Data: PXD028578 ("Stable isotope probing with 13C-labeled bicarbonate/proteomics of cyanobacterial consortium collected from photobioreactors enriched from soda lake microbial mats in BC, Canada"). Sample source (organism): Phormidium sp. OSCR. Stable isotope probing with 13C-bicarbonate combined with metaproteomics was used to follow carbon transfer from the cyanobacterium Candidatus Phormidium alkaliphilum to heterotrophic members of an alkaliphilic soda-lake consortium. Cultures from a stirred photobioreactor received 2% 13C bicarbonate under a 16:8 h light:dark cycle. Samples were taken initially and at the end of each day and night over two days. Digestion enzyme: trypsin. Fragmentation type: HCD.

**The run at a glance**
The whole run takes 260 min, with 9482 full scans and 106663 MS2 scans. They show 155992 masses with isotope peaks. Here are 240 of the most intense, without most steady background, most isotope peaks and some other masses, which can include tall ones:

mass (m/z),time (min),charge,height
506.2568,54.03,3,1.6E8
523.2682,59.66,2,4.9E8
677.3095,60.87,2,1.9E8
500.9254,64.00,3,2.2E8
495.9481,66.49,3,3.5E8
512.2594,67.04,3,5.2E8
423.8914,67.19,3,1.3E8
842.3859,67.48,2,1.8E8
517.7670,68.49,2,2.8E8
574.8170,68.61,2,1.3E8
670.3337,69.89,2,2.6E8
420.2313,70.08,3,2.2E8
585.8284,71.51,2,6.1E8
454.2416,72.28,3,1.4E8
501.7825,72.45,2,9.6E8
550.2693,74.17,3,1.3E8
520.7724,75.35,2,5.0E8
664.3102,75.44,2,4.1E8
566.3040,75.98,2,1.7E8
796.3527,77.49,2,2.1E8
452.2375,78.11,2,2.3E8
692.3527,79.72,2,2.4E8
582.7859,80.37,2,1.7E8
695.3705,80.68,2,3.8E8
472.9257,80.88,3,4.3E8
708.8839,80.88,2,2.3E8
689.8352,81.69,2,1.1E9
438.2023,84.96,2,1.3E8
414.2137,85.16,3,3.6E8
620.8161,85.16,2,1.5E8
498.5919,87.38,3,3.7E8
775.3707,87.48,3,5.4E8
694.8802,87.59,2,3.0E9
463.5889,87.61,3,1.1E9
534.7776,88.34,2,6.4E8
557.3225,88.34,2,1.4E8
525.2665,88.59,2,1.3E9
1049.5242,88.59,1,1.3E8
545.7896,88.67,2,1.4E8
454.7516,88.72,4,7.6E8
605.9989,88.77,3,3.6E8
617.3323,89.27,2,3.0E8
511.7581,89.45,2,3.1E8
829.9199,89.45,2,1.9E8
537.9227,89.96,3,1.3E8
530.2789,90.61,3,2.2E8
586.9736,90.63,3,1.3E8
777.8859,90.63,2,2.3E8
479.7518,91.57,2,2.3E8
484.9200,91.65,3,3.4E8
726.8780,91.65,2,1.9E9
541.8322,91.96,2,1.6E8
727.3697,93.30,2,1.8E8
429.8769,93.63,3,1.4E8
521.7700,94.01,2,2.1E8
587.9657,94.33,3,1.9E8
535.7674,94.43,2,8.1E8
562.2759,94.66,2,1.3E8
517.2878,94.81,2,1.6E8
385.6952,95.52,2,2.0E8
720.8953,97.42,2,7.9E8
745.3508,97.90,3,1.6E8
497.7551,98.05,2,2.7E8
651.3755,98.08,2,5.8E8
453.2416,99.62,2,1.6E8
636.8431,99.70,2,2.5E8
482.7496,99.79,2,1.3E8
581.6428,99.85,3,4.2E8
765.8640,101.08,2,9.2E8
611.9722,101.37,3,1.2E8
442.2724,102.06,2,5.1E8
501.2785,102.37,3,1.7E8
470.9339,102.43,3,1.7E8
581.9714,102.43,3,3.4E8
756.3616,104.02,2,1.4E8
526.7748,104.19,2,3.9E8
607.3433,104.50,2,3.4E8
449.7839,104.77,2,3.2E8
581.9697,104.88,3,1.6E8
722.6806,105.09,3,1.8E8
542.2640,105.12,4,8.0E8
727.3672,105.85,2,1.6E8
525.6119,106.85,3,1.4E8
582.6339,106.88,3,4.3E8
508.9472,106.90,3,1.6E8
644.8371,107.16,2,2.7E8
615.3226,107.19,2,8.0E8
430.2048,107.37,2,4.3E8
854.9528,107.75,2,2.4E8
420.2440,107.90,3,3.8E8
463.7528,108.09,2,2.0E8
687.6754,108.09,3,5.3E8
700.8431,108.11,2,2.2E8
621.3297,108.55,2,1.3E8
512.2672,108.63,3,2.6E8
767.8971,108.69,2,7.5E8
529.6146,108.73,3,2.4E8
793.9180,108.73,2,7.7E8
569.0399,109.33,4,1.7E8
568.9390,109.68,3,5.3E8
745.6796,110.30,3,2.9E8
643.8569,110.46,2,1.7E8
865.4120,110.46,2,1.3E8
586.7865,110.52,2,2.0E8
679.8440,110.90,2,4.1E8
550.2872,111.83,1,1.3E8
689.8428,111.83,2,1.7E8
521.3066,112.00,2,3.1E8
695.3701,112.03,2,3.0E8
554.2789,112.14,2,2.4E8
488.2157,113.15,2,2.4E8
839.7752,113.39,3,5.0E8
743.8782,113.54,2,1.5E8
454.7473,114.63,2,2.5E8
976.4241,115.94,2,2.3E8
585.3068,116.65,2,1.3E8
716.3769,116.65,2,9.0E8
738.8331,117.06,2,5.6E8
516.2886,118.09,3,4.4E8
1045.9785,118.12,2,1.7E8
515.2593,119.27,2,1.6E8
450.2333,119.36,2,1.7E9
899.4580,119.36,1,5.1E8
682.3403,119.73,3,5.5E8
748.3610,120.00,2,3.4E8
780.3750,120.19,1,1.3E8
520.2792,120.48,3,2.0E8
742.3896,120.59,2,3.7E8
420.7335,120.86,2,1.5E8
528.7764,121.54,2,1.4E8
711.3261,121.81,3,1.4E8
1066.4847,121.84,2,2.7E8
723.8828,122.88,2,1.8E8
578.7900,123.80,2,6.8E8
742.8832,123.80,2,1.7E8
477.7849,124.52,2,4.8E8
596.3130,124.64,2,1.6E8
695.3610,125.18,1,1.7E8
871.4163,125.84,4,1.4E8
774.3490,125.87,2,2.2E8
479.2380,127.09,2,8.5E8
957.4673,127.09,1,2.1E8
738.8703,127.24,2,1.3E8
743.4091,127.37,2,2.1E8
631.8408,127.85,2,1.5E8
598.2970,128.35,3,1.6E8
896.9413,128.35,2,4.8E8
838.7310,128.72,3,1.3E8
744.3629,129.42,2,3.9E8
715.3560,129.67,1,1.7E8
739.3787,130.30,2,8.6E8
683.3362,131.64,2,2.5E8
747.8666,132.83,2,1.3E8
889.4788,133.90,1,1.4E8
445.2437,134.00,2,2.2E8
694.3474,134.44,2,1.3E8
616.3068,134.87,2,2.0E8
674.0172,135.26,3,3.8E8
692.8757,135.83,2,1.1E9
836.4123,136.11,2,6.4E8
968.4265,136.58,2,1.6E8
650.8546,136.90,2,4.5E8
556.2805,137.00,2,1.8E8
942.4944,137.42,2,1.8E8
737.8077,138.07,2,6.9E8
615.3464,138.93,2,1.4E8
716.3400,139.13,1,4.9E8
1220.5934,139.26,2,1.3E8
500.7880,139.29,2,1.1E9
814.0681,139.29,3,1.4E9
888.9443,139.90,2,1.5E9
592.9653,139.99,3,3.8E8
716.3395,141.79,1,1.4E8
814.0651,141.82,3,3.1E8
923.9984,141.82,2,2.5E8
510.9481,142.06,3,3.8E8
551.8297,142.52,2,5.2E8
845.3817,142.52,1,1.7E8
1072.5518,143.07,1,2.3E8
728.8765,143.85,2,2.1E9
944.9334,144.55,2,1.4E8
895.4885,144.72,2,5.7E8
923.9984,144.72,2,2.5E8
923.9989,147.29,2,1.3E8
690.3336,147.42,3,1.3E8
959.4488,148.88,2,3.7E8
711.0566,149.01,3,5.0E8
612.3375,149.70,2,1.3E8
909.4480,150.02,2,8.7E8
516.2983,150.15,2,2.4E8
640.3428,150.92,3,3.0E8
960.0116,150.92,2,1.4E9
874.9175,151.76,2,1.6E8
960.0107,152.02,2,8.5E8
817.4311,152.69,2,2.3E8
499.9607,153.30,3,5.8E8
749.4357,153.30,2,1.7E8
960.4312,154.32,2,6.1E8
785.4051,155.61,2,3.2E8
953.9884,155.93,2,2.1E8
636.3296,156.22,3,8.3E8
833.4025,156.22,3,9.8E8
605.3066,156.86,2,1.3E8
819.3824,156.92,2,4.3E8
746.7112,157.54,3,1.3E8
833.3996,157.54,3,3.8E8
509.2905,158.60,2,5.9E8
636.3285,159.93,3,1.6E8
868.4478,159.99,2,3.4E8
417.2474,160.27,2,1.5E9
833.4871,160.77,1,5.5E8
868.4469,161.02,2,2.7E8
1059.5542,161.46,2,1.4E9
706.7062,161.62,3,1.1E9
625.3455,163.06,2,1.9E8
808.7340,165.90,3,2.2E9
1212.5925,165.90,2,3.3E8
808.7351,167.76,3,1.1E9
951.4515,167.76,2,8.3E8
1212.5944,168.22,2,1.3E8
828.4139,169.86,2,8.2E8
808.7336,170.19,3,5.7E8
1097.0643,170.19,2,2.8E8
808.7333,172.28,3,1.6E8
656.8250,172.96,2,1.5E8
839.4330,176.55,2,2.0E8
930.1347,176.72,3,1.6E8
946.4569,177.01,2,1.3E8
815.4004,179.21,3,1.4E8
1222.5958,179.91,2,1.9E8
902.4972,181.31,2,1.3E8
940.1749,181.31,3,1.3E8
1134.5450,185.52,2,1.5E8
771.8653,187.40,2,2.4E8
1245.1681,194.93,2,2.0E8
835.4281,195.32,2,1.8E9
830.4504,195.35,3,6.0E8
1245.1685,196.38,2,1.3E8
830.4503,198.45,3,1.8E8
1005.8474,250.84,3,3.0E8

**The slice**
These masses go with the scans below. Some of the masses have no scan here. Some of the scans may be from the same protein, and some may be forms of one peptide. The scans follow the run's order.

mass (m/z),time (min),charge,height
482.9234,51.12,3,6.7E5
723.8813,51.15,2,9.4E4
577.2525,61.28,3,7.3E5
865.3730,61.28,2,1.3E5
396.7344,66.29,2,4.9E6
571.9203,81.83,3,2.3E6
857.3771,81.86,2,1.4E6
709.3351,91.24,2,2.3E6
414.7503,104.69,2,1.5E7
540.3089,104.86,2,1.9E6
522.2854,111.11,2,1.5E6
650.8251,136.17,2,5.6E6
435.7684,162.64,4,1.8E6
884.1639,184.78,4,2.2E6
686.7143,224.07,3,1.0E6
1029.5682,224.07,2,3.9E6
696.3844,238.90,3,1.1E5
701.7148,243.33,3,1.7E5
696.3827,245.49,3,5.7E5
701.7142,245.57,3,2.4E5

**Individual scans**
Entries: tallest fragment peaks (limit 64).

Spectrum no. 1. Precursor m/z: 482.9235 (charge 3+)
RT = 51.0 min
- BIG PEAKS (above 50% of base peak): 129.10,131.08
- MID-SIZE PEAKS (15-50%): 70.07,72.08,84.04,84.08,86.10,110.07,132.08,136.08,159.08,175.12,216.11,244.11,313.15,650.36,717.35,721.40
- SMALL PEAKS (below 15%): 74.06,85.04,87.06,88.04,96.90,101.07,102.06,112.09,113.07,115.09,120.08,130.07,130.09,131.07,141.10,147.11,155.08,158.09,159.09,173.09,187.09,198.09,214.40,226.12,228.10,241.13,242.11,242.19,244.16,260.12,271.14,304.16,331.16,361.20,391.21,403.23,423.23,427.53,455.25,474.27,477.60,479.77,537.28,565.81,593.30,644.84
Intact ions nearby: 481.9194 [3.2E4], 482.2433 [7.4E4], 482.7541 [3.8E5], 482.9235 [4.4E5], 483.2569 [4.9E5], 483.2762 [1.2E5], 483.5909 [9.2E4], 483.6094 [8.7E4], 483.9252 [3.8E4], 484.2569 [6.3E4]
Call: SASATALKGGEAVER
P(correct): 0.99
What each peak is: {"y1": 175.12, "y2": 304.16, "y3": 403.23, "y4": 474.27, "y7": 717.35, "y8++": 423.23, "y9++": 479.77, "y11++": 565.81, "y13++": 644.84, "b2": 159.08, "y1-NH3": 158.09, "b3-H2O": 228.10, "a2": 131.08, "internal SAT-H2O": 242.11, "internal SAT": 260.12, "internal ASAT": 331.16, "immonium V": 72.08, "immonium T": 74.06, "immonium E-H2O": 84.04, "immonium K-NH3": 84.08, "immonium L/I": 86.10, "immonium E": 102.06, "immonium R-NH3": 112.09}

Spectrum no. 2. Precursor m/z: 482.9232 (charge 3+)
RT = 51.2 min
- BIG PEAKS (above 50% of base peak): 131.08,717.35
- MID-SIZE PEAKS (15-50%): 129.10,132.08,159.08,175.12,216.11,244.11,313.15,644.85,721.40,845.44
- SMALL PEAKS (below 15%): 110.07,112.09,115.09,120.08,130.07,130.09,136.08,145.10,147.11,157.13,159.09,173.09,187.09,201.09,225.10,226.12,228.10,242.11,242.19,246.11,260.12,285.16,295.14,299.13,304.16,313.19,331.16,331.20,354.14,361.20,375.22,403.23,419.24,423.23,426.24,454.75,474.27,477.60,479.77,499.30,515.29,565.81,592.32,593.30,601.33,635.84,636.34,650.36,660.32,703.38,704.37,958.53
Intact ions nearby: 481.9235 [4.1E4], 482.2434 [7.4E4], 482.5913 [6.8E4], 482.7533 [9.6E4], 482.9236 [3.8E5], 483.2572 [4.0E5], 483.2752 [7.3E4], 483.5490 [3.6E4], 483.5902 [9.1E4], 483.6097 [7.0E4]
The same precursor as scan 1 and at about the same time. Recurring here: scan 1's y2, y3, y4, y7, y8++, y9++, y11++ and y13++.
Call: SASATALKGGEAVER
P(correct): 0.99
What each peak is: {"y1": 175.12, "y2": 304.16, "y3": 403.23, "y4": 474.27, "y6": 660.32, "y7": 717.35, "y8": 845.44, "y8++": 423.23, "y9": 958.53, "y9++": 479.77, "y10++": 515.29, "y11++": 565.81, "y12++": 601.33, "y13++": 644.85, "b2": 159.08, "b3": 246.11, "y12-H2O++": 592.32, "y13-H2O++": 635.84, "y13-NH3++": 636.34, "b3-H2O": 228.10, "b4-H2O": 299.13, "a2": 131.08, "internal AT-CO": 145.10, "internal AT": 173.09, "internal EA": 201.09, "internal SAT-H2O": 242.11, "internal LK": 242.19, "internal SAT": 260.12, "internal ASAT": 331.16, "immonium R-NH3": 112.09}

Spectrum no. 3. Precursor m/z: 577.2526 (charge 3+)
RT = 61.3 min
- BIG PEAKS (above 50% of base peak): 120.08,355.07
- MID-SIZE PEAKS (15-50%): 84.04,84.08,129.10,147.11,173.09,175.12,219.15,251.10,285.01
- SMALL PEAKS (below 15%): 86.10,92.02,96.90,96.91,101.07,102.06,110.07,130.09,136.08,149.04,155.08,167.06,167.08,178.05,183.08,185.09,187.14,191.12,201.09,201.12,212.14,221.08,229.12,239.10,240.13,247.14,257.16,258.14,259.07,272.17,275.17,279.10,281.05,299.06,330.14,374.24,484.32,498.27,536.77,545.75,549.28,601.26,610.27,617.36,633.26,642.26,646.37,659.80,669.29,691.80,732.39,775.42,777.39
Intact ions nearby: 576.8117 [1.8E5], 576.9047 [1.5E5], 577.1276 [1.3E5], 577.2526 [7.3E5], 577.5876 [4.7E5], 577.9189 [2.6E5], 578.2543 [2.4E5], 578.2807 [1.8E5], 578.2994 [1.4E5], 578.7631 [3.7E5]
Call: EAFVEM[+15.9949]C[+57.0215]DDKDVQK
P(correct): 0.99
What each peak is: {"y1": 147.11, "y2": 275.17, "y3": 374.24, "y5": 617.36, "y6": 732.39, "y10++": 642.26, "y11++": 691.80, "b2": 201.09, "y1-H2O": 129.10, "y1-NH3": 130.09, "y2-H2O": 257.16, "y2-NH3": 258.14, "y10-CH4SO++": 610.27, "y10-H2O++": 633.26, "y11-CH4SO++": 659.80, "b2-H2O": 183.08, "b3-H2O": 330.14, "a1": 102.06, "a2": 173.09, "immonium E-H2O": 84.04, "immonium K-NH3": 84.08, "immonium Q": 101.07, "immonium F": 120.08}

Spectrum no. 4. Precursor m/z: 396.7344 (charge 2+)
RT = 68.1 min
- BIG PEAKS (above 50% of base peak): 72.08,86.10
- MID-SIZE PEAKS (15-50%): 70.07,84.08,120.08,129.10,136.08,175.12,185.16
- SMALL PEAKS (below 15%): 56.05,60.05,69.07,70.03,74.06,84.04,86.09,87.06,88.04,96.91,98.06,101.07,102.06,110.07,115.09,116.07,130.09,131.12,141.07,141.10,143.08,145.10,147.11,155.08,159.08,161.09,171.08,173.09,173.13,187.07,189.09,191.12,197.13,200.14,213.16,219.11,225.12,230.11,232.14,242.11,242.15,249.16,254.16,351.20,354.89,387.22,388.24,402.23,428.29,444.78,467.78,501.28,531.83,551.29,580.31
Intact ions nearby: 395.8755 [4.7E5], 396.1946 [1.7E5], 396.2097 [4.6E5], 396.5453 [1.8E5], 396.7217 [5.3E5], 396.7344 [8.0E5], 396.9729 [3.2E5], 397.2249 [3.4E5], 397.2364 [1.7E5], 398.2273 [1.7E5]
Call: no peptide assigned

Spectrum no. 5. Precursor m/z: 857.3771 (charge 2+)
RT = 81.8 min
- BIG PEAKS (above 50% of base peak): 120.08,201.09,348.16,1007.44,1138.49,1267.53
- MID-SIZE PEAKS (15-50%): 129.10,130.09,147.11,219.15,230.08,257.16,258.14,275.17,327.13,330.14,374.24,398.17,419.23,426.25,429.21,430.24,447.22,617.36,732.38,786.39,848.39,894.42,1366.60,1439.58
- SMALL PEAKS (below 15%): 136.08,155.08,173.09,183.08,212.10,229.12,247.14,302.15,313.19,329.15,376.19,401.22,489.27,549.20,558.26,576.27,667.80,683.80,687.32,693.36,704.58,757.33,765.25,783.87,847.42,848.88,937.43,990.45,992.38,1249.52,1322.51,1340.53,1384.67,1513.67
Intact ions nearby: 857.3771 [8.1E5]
Relative to scan 3, the neutral mass is about 16.00 Da lighter. The peaks in common include that scan's b2, y1, y2, y3, y5 and y6. Shifted by that mass, divided by the ion's charge: scan 3's y11++ to 683.80.
Call: EAFVEMC[+57.0215]DDKDVQK
P(correct): 0.99
What each peak is: {"y1": 147.11, "y2": 275.17, "y3": 374.24, "y4": 489.27, "y5": 617.36, "y6": 732.38, "y7": 847.42, "y8": 1007.44, "y9": 1138.49, "y10": 1267.53, "y11": 1366.60, "y11++": 683.80, "y12": 1513.67, "y12++": 757.33, "b2": 201.09, "b3": 348.16, "b4": 447.22, "b5": 576.27, "b12": 1439.58, "y1-H2O": 129.10, "y1-NH3": 130.09, "y2-H2O": 257.16, "y2-NH3": 258.14, "y10-H2O": 1249.52, "b2-H2O": 183.08, "b3-H2O": 330.14, "b4-H2O": 429.21, "b5-H2O": 558.26, "b11-H2O": 1322.51, "a2": 173.09, "a4": 419.23, "internal FV-CO": 219.15, "internal VE": 229.12, "internal FV": 247.14, "internal FVE": 376.19, "immonium F": 120.08}

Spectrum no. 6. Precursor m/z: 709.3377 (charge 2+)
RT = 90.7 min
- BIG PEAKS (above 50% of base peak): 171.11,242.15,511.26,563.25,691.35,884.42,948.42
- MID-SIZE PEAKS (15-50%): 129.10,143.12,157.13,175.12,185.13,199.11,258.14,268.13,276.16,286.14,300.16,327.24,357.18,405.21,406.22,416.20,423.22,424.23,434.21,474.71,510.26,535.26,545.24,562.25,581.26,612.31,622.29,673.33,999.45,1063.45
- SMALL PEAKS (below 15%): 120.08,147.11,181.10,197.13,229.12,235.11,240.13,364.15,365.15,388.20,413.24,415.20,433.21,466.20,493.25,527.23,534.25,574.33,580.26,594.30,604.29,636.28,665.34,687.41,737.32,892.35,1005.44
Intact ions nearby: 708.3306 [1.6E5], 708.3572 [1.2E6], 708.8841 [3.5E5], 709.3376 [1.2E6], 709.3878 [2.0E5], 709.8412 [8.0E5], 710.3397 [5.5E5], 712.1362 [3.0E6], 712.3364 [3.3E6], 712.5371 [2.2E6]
Call: AIVEIDQAQC[+57.0215]DR
P(correct): 0.70
What each peak is: {"y1": 175.12, "y8": 1005.44, "b2": 185.13, "b4": 413.24, "a2": 157.13}

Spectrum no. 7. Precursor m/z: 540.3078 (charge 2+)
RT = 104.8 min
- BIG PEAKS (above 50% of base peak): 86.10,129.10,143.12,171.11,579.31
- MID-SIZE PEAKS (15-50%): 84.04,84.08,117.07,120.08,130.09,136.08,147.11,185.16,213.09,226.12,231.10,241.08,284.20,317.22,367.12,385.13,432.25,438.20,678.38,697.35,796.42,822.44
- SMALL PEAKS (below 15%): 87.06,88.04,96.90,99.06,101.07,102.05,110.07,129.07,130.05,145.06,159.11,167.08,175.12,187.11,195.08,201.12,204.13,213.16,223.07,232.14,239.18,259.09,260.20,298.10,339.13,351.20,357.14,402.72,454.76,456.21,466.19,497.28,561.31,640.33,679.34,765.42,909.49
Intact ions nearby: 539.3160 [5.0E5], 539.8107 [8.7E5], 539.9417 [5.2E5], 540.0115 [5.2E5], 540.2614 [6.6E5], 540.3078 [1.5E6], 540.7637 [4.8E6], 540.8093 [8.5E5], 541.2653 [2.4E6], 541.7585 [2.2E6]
Call: AVLVGTTSFGK
P(correct): 0.99
What each peak is: {"y1": 147.11, "y2": 204.13, "y3": 351.20, "y6": 640.33, "y7": 697.35, "y8": 796.42, "b2": 171.11, "b3": 284.20, "y1-H2O": 129.10, "y1-NH3": 130.09, "y2-NH3": 187.11, "y7-H2O": 679.34, "a2": 143.12, "immonium K-NH3": 84.08, "immonium L/I": 86.10, "immonium F": 120.08}

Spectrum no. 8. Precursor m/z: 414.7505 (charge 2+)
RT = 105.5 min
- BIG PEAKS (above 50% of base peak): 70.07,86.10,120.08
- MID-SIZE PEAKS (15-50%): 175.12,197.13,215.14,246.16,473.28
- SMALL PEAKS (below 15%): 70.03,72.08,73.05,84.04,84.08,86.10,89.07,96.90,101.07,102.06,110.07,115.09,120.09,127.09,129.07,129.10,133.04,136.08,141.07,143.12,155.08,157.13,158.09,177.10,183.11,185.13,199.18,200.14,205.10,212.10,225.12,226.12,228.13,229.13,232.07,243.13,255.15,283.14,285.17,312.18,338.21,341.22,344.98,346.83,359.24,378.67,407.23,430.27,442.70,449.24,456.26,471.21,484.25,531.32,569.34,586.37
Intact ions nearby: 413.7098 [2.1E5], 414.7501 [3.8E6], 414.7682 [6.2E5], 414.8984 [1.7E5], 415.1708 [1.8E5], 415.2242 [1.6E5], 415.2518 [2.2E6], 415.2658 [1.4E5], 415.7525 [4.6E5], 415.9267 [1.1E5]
Call: ELLNLAR
P(correct): 0.85
What each peak is: {"y1": 175.12, "y2": 246.16, "y3": 359.24, "y4": 473.28, "y5": 586.37, "b2": 243.13, "y1-NH3": 158.09, "y2-NH3": 229.13, "y4-NH3": 456.26, "y5-NH3": 569.34, "y5-NH3++": 285.17, "b2-H2O": 225.12, "b3-H2O": 338.21, "a1": 102.06, "a2": 215.14, "internal LA-CO": 157.13, "internal LA": 185.13, "internal LN-CO": 200.14, "internal LN": 228.13, "internal LLN": 341.22, "immonium E-H2O": 84.04, "immonium L/I": 86.10}

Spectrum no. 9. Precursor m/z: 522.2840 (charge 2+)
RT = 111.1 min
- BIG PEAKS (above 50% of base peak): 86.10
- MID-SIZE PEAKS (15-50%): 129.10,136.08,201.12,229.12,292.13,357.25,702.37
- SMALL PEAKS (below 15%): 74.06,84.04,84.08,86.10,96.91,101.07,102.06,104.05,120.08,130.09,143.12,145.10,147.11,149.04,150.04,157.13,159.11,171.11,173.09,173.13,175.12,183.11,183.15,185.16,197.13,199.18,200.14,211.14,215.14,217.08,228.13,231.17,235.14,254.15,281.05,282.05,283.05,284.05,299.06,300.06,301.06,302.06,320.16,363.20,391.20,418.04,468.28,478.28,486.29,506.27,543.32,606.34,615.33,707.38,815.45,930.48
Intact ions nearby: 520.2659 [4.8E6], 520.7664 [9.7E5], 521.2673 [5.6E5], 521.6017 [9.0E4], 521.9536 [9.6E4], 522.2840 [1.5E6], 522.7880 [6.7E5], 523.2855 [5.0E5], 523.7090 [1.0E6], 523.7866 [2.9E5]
Call: LDLSEEPLK
P(correct): 0.99
What each peak is: {"y1": 147.11, "y3": 357.25, "y4": 486.29, "y5": 615.33, "y6": 702.37, "y7": 815.45, "y8": 930.48, "b2": 229.12, "y1-H2O": 129.10, "y1-NH3": 130.09, "y4-H2O": 468.28, "a2": 201.12, "internal PL-CO": 183.15, "internal PL": 211.14, "internal SE": 217.08, "immonium E-H2O": 84.04, "immonium K-NH3": 84.08, "immonium L/I": 86.10, "immonium E": 102.06}

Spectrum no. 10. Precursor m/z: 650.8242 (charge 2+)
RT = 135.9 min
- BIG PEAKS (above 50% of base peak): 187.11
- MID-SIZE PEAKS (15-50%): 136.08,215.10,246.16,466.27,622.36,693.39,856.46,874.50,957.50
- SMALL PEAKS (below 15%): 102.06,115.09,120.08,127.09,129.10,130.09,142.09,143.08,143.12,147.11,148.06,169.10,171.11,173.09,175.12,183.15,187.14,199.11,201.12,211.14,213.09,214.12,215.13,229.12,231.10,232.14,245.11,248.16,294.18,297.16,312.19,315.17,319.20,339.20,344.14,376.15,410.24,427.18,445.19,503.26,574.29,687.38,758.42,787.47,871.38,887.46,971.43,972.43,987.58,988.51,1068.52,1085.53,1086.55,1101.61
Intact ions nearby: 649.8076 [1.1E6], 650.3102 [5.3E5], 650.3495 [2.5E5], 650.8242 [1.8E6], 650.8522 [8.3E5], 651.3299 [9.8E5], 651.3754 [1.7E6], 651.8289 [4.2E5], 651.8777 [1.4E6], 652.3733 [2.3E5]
Call: DVETYAGVFATK
P(correct): 0.99
What each peak is: {"y1": 147.11, "y2": 248.16, "y3": 319.20, "y4": 466.27, "y6": 622.36, "y7": 693.39, "y8": 856.46, "y9": 957.50, "y10": 1086.55, "b2": 215.10, "b3": 344.14, "b4": 445.19, "y1-H2O": 129.10, "y1-NH3": 130.09, "b4-H2O": 427.18, "a2": 187.11, "internal AT": 173.09, "internal VE-CO": 201.12, "internal ET-H2O": 213.09, "internal VE": 229.12, "internal ET": 231.10, "immonium E": 102.06, "immonium F": 120.08, "immonium Y": 136.08}
Looks chimeric with: AAATISANAATIVK/2 at m/z 651.38, with b2 143.08, b3 214.12, b4 315.17, y8 787.47, y9 874.50, y10 987.58

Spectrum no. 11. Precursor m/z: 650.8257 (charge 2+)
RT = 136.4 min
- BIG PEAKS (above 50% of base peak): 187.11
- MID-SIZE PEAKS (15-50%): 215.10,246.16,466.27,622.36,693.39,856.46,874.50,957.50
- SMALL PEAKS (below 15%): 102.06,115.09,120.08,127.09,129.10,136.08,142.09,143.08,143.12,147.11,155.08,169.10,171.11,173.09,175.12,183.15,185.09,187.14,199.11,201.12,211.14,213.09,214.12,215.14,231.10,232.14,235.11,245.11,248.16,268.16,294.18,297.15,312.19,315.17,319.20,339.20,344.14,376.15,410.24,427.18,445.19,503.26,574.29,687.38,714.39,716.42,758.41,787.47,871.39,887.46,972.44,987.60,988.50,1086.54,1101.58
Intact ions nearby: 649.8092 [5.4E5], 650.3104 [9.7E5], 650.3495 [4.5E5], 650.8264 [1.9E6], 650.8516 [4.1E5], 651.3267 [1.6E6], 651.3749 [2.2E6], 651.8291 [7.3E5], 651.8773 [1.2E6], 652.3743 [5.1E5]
The same precursor as scan 10. The peaks in common include scan 10's y2, y3, y4, y6, y7, y8, y9 and y10.
Call: DVETYAGVFATK
P(correct): 0.99
What each peak is: {"y1": 147.11, "y2": 248.16, "y3": 319.20, "y4": 466.27, "y6": 622.36, "y7": 693.39, "y8": 856.46, "y9": 957.50, "y10": 1086.54, "b2": 215.10, "b3": 344.14, "b4": 445.19, "y1-H2O": 129.10, "b4-H2O": 427.18, "a2": 187.11, "internal AT-H2O": 155.08, "internal AT": 173.09, "internal ET-H2O": 213.09, "internal ET": 231.10, "internal YA": 235.11, "immonium E": 102.06, "immonium F": 120.08, "immonium Y": 136.08}
Looks chimeric with: AAATISANAATIVK/2 at m/z 651.38, with b2 143.08, b3 214.12, b4 315.17, y8 787.47, y9 874.50

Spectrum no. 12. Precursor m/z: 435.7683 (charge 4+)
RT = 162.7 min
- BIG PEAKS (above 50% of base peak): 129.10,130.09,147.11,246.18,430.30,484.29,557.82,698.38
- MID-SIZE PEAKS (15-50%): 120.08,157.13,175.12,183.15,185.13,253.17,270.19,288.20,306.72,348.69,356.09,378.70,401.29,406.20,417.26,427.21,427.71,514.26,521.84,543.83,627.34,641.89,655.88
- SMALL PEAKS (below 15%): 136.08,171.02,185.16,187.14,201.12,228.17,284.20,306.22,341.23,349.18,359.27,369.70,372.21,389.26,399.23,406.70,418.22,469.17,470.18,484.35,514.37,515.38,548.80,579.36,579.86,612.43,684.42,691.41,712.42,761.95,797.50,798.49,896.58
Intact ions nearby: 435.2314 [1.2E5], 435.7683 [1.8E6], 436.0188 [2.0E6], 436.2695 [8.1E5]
Call: ALRLEDIRFPVALVK
P(correct): 0.99
What each peak is: {"y1": 147.11, "y2": 246.18, "y3": 359.27, "y4": 430.30, "y9++": 521.84, "y10++": 579.36, "b2": 185.13, "b3": 341.23, "b6": 698.38, "b8++": 484.29, "b9++": 557.82, "b9+++": 372.21, "b11++": 655.88, "b12++": 691.41, "y1-H2O": 129.10, "y1-NH3": 130.09, "y2-H2O": 228.17, "a2": 157.13, "internal LR": 270.19, "internal VAL": 284.20, "internal RLE": 399.23, "internal IRF": 417.26, "internal RLED": 514.26, "immonium F": 120.08}

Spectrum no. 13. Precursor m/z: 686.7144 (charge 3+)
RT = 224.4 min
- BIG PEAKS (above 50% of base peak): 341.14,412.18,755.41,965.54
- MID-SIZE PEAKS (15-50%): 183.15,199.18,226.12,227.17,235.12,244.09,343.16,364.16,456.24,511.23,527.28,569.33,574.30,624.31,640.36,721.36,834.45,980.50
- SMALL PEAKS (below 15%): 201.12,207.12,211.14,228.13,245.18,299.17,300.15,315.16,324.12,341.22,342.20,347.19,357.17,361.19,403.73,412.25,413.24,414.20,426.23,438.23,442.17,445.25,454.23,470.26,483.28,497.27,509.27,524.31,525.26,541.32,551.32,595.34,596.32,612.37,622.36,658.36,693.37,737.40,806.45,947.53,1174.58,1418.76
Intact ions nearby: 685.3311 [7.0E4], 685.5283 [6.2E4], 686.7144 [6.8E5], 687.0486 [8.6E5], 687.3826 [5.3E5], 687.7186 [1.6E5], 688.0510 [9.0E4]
Call: LLDAGVAPQDIPLPHEFIL
P(correct): 0.99
What each peak is: {"y2": 245.18, "y5": 658.36, "y6": 755.41, "y8": 965.54, "y12": 1418.76, "b2": 227.17, "b3": 342.20, "b4": 413.24, "b5": 470.26, "b6": 569.33, "b7": 640.36, "b10": 980.50, "y6-H2O": 737.40, "y8-H2O": 947.53, "b6-H2O": 551.32, "b7-H2O": 622.36, "a2": 199.18, "a7": 612.37, "internal AGV": 228.13, "internal DAG": 244.09, "internal AGVA": 299.17, "internal LDA": 300.15, "internal PQD": 341.14, "internal DAGV": 343.16, "internal QDI": 357.17, "internal PHE": 364.16, "internal APQD": 412.18, "internal PLPH": 445.25, "internal PQDI": 454.23, "internal PHEF": 511.23, "internal PLPHE": 574.30, "internal PHEFI": 624.31, "internal PLPHEF": 721.36}

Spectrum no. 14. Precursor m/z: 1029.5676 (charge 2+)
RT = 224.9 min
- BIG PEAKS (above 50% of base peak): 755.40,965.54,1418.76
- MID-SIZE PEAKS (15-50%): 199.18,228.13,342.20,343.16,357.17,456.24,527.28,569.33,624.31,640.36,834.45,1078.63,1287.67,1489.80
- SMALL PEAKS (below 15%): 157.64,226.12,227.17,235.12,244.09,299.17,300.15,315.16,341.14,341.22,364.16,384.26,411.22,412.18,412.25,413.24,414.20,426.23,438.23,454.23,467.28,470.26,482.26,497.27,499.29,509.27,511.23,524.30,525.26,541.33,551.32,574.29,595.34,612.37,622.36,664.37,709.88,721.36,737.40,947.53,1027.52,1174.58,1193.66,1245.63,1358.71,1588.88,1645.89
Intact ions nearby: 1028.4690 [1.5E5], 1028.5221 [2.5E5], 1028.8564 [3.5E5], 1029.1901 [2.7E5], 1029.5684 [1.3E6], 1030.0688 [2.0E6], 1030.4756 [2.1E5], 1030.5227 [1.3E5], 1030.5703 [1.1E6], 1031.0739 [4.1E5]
The same neutral mass as scan 13, in a different charge state and at about the same time. The peaks in common include scan 13's b3, b4, b5, b6, b7, y6, y8 and y12.
Call: LLDAGVAPQDIPLPHEFIL
P(correct): 0.99
What each peak is: {"y6": 755.40, "y8": 965.54, "y9": 1078.63, "y10": 1193.66, "y12": 1418.76, "y12++": 709.88, "y13": 1489.80, "y14": 1588.88, "y15": 1645.89, "b2": 227.17, "b3": 342.20, "b4": 413.24, "b5": 470.26, "b6": 569.33, "b7": 640.36, "y6-H2O": 737.40, "y8-H2O": 947.53, "b6-H2O": 551.32, "b7-H2O": 622.36, "a2": 199.18, "a7": 612.37, "internal PQ": 226.12, "internal AGV": 228.13, "internal PH": 235.12, "internal QD": 244.09, "internal AGVA": 299.17, "internal LDA": 300.15, "internal PQD": 341.14, "internal DAGV": 343.16, "internal QDI": 357.17, "internal PHE": 364.16, "internal APQD": 412.18, "internal PQDI": 454.23, "internal PHEF": 511.23, "internal PLPHE": 574.29, "internal PHEFI": 624.31, "internal PQDIPL": 664.37, "internal PLPHEF": 721.36}

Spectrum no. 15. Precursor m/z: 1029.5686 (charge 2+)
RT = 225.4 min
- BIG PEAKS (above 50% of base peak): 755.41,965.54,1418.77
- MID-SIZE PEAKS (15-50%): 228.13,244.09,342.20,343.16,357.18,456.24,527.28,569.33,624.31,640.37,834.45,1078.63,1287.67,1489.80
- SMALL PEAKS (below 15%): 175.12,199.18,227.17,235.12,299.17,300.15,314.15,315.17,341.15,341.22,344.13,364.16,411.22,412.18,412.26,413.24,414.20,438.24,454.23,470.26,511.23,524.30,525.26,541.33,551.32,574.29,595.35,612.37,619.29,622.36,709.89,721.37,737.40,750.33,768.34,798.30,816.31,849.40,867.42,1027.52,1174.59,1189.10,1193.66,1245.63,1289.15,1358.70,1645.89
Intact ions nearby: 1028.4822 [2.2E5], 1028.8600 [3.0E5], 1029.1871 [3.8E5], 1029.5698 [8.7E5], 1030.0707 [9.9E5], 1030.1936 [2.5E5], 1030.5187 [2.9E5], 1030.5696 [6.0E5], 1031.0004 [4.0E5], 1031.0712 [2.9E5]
The same neutral mass as scan 13, in a different charge state. Recurring here: scan 13's b3, b4, b5, b6, b7, y6, y8 and y12.
Call: LLDAGVAPQDIPLPHEFIL
P(correct): 0.99
What each peak is: {"y6": 755.41, "y8": 965.54, "y9": 1078.63, "y10": 1193.66, "y12": 1418.77, "y12++": 709.89, "y13": 1489.80, "y15": 1645.89, "b2": 227.17, "b3": 342.20, "b4": 413.24, "b5": 470.26, "b6": 569.33, "b7": 640.37, "y6-H2O": 737.40, "b6-H2O": 551.32, "b7-H2O": 622.36, "a2": 199.18, "a7": 612.37, "internal AGV": 228.13, "internal PH": 235.12, "internal QD": 244.09, "internal AGVA": 299.17, "internal LDA": 300.15, "internal PQD": 341.15, "internal DAGV": 343.16, "internal QDI": 357.18, "internal PHE": 364.16, "internal APQD": 412.18, "internal PQDI": 454.23, "internal PHEF": 511.23, "internal PLPHE": 574.29, "internal PHEFI": 624.31, "internal PLPHEF": 721.37}

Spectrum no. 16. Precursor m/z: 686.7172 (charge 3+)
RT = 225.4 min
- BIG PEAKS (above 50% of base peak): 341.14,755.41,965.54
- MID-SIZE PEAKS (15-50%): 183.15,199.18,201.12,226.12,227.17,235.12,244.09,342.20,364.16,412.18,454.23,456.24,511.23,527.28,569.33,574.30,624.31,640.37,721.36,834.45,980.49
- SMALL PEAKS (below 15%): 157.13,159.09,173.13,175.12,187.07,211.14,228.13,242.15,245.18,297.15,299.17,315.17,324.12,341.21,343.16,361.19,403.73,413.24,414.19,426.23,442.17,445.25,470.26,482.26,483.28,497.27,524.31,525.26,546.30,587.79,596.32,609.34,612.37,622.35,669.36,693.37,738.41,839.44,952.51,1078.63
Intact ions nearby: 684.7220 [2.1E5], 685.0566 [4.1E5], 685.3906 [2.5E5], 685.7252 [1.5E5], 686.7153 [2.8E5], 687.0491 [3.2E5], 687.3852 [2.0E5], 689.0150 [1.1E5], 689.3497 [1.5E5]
Same neutral mass as scan 15, at another charge and at about the same time. The peaks in common include that scan's b3, b4, b5, b6, b7, y6, y8 and y9.
Call: LLDAGVAPQDIPLPHEFIL
P(correct): 0.99
What each peak is: {"y2": 245.18, "y6": 755.41, "y8": 965.54, "y8++": 483.28, "y9": 1078.63, "b2": 227.17, "b3": 342.20, "b4": 413.24, "b5": 470.26, "b6": 569.33, "b7": 640.37, "b10": 980.49, "b7-H2O": 622.35, "a2": 199.18, "a7": 612.37, "a10": 952.51, "internal AGV": 228.13, "internal DAG": 244.09, "internal APQ": 297.15, "internal AGVA": 299.17, "internal PQD": 341.14, "internal DAGV": 343.16, "internal PHE": 364.16, "internal APQD": 412.18, "internal PLPH": 445.25, "internal PHEF": 511.23, "internal PLPHE": 574.30, "internal PHEFI": 624.31, "internal PLPHEF": 721.36}

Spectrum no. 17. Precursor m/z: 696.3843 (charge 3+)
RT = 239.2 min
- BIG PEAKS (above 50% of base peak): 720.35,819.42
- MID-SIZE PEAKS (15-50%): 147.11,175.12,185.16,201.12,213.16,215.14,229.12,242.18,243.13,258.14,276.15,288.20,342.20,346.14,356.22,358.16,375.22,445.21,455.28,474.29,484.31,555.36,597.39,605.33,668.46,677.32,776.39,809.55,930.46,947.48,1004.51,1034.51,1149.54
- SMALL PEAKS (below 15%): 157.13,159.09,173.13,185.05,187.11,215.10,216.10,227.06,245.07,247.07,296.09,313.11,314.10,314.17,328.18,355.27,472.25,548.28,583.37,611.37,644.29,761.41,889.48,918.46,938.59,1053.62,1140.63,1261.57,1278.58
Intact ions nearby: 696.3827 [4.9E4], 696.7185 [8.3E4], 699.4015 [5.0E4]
Call: LKLEIVIEDSQVDMVVEK
P(correct): 0.99
What each peak is: {"y1": 147.11, "y2": 276.15, "y3": 375.22, "y4": 474.29, "y5": 605.33, "y6": 720.35, "y7": 819.42, "y8": 947.48, "y9": 1034.51, "y10": 1149.54, "y11": 1278.58, "b2": 242.18, "b3": 355.27, "b4": 484.31, "b5": 597.39, "b7": 809.55, "b8": 938.59, "b9": 1053.62, "y2-H2O": 258.14, "y8-NH3": 930.46, "internal IV-CO": 185.16, "internal VD-CO": 187.11, "internal VE-CO": 201.12, "internal IV": 213.16, "internal VD": 215.10, "internal LE-CO": 215.14, "internal SQ": 216.10, "internal ED-H2O": 227.06, "internal VE": 229.12, "internal LE": 243.13, "internal ED": 245.07, "internal DM": 247.07, "internal VVE": 328.18, "internal EIV": 342.20, "internal VDM": 346.14, "internal LEI": 356.22, "internal IED": 358.16, "internal VDMV": 445.21, "internal LEIV": 455.28}

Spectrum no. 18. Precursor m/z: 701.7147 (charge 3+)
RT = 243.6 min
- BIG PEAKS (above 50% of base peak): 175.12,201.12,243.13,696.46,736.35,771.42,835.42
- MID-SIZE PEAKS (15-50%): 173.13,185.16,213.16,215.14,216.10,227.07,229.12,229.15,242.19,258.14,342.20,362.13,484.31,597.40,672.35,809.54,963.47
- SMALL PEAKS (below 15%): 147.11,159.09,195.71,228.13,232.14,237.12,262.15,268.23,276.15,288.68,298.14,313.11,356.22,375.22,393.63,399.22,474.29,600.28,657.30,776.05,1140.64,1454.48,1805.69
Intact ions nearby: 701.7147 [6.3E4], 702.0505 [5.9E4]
Relative to scan 17, this peptide measures about 15.99 Da heavier. The peaks in common include that scan's b2, b4, b5, b7, y1, y2, y3 and y4. Shifted by that mass: scan 17's y6 to 736.35, y7 to 835.42, y8 to 963.47.
Call: LKLEIVIEDSQVDM[+15.9949]VVEK
P(correct): 0.99
What each peak is: {"y1": 147.11, "y2": 276.15, "y3": 375.22, "y4": 474.29, "y6": 736.35, "y7": 835.42, "y8": 963.47, "b2": 242.19, "b4": 484.31, "b5": 597.40, "b6": 696.46, "b7": 809.54, "b10": 1140.64, "y2-H2O": 258.14, "y6-CH4SO": 672.35, "y7-CH4SO": 771.42, "internal IV-CO": 185.16, "internal VE-CO": 201.12, "internal IV": 213.16, "internal LE-CO": 215.14, "internal SQ": 216.10, "internal QV": 228.13, "internal VE": 229.12, "internal LE": 243.13, "internal EIV": 342.20, "internal LEI": 356.22, "internal VDM[+15.9949]": 362.13}

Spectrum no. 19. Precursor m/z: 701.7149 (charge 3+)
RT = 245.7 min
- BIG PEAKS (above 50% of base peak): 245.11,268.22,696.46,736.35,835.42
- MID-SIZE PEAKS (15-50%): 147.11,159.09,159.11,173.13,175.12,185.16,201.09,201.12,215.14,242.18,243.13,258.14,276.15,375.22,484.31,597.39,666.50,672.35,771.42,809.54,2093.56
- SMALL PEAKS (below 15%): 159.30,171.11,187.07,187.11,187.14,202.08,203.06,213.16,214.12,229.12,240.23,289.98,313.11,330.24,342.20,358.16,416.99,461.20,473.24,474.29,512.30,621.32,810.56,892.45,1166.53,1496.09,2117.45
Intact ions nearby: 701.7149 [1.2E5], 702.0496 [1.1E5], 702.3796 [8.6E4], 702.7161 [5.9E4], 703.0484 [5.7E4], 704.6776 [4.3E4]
Same precursor as scan 18, but 2 min later. The peaks in common include scan 18's b6, b7, y1, y2, y3, y4, y6 and y7.
Call: LKLEIVIEDSQVDM[+15.9949]VVEK
P(correct): 0.99
What each peak is: {"y1": 147.11, "y2": 276.15, "y3": 375.22, "y4": 474.29, "y5": 621.32, "y6": 736.35, "y7": 835.42, "b2": 242.18, "b4": 484.31, "b5": 597.39, "b6": 696.46, "b7": 809.54, "y2-H2O": 258.14, "y6-CH4SO": 672.35, "y7-CH4SO": 771.42, "y8-H2O++": 473.24, "internal EIV": 342.20, "internal IED": 358.16, "internal VDM[+15.9949]V": 461.20}

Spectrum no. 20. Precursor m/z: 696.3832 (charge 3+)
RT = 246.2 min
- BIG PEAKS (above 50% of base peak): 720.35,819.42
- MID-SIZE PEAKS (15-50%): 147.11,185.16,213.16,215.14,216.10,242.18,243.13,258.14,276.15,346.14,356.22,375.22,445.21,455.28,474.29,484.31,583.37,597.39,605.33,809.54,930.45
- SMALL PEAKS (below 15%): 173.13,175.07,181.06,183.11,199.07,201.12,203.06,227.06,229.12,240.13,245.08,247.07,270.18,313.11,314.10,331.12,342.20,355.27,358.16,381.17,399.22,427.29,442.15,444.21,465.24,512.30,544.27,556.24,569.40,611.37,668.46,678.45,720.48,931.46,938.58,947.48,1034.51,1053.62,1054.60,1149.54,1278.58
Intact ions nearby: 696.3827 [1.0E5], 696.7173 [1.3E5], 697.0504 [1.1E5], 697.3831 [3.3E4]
The same precursor as scan 17, but 7 min later. Shared peaks include scan 17's y4, y5, y6, y7, y8, y9, y10 and y11.
Call: LKLEIVIEDSQVDMVVEK
P(correct): 0.99
What each peak is: {"y1": 147.11, "y2": 276.15, "y3": 375.22, "y4": 474.29, "y5": 605.33, "y6": 720.35, "y7": 819.42, "y8": 947.48, "y9": 1034.51, "y10": 1149.54, "y11": 1278.58, "b2": 242.18, "b3": 355.27, "b4": 484.31, "b5": 597.39, "b7": 809.54, "b8": 938.58, "b9": 1053.62, "y2-H2O": 258.14, "y8-NH3": 930.45, "y8-H2O++": 465.24, "b6-H2O": 678.45, "a5": 569.40, "internal DS-CO": 175.07, "internal IV-CO": 185.16, "internal VE-CO": 201.12, "internal DS": 203.06, "internal IV": 213.16, "internal LE-CO": 215.14, "internal SQ": 216.10, "internal ED-H2O": 227.06, "internal VE": 229.12, "internal LE": 243.13, "internal ED": 245.08, "internal DM": 247.07, "internal DSQ-H2O": 313.11, "internal DSQ": 331.12, "internal EIV": 342.20, "internal VDM": 346.14, "internal LEI": 356.22, "internal IED": 358.16, "internal VDMV": 445.21, "internal LEIV": 455.28}

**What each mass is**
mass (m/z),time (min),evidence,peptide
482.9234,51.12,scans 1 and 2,SASATALKGGEAVER
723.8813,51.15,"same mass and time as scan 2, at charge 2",SASATALKGGEAVER
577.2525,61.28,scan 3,EAFVEM[+15.9949]C[+57.0215]DDKDVQK
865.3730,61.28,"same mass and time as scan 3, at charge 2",EAFVEM[+15.9949]C[+57.0215]DDKDVQK
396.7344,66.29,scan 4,unassigned
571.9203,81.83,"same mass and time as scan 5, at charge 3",EAFVEMC[+57.0215]DDKDVQK
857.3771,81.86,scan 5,EAFVEMC[+57.0215]DDKDVQK
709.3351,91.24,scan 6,AIVEIDQAQC[+57.0215]DR (uncertain)
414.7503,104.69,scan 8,ELLNLAR
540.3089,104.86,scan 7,AVLVGTTSFGK
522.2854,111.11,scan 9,LDLSEEPLK
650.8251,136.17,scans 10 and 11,DVETYAGVFATK
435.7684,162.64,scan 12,ALRLEDIRFPVALVK
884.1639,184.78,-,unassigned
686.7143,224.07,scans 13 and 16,LLDAGVAPQDIPLPHEFIL
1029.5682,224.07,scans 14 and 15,LLDAGVAPQDIPLPHEFIL
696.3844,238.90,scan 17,LKLEIVIEDSQVDMVVEK
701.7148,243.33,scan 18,LKLEIVIEDSQVDM[+15.9949]VVEK
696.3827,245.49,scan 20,LKLEIVIEDSQVDMVVEK
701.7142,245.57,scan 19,LKLEIVIEDSQVDM[+15.9949]VVEK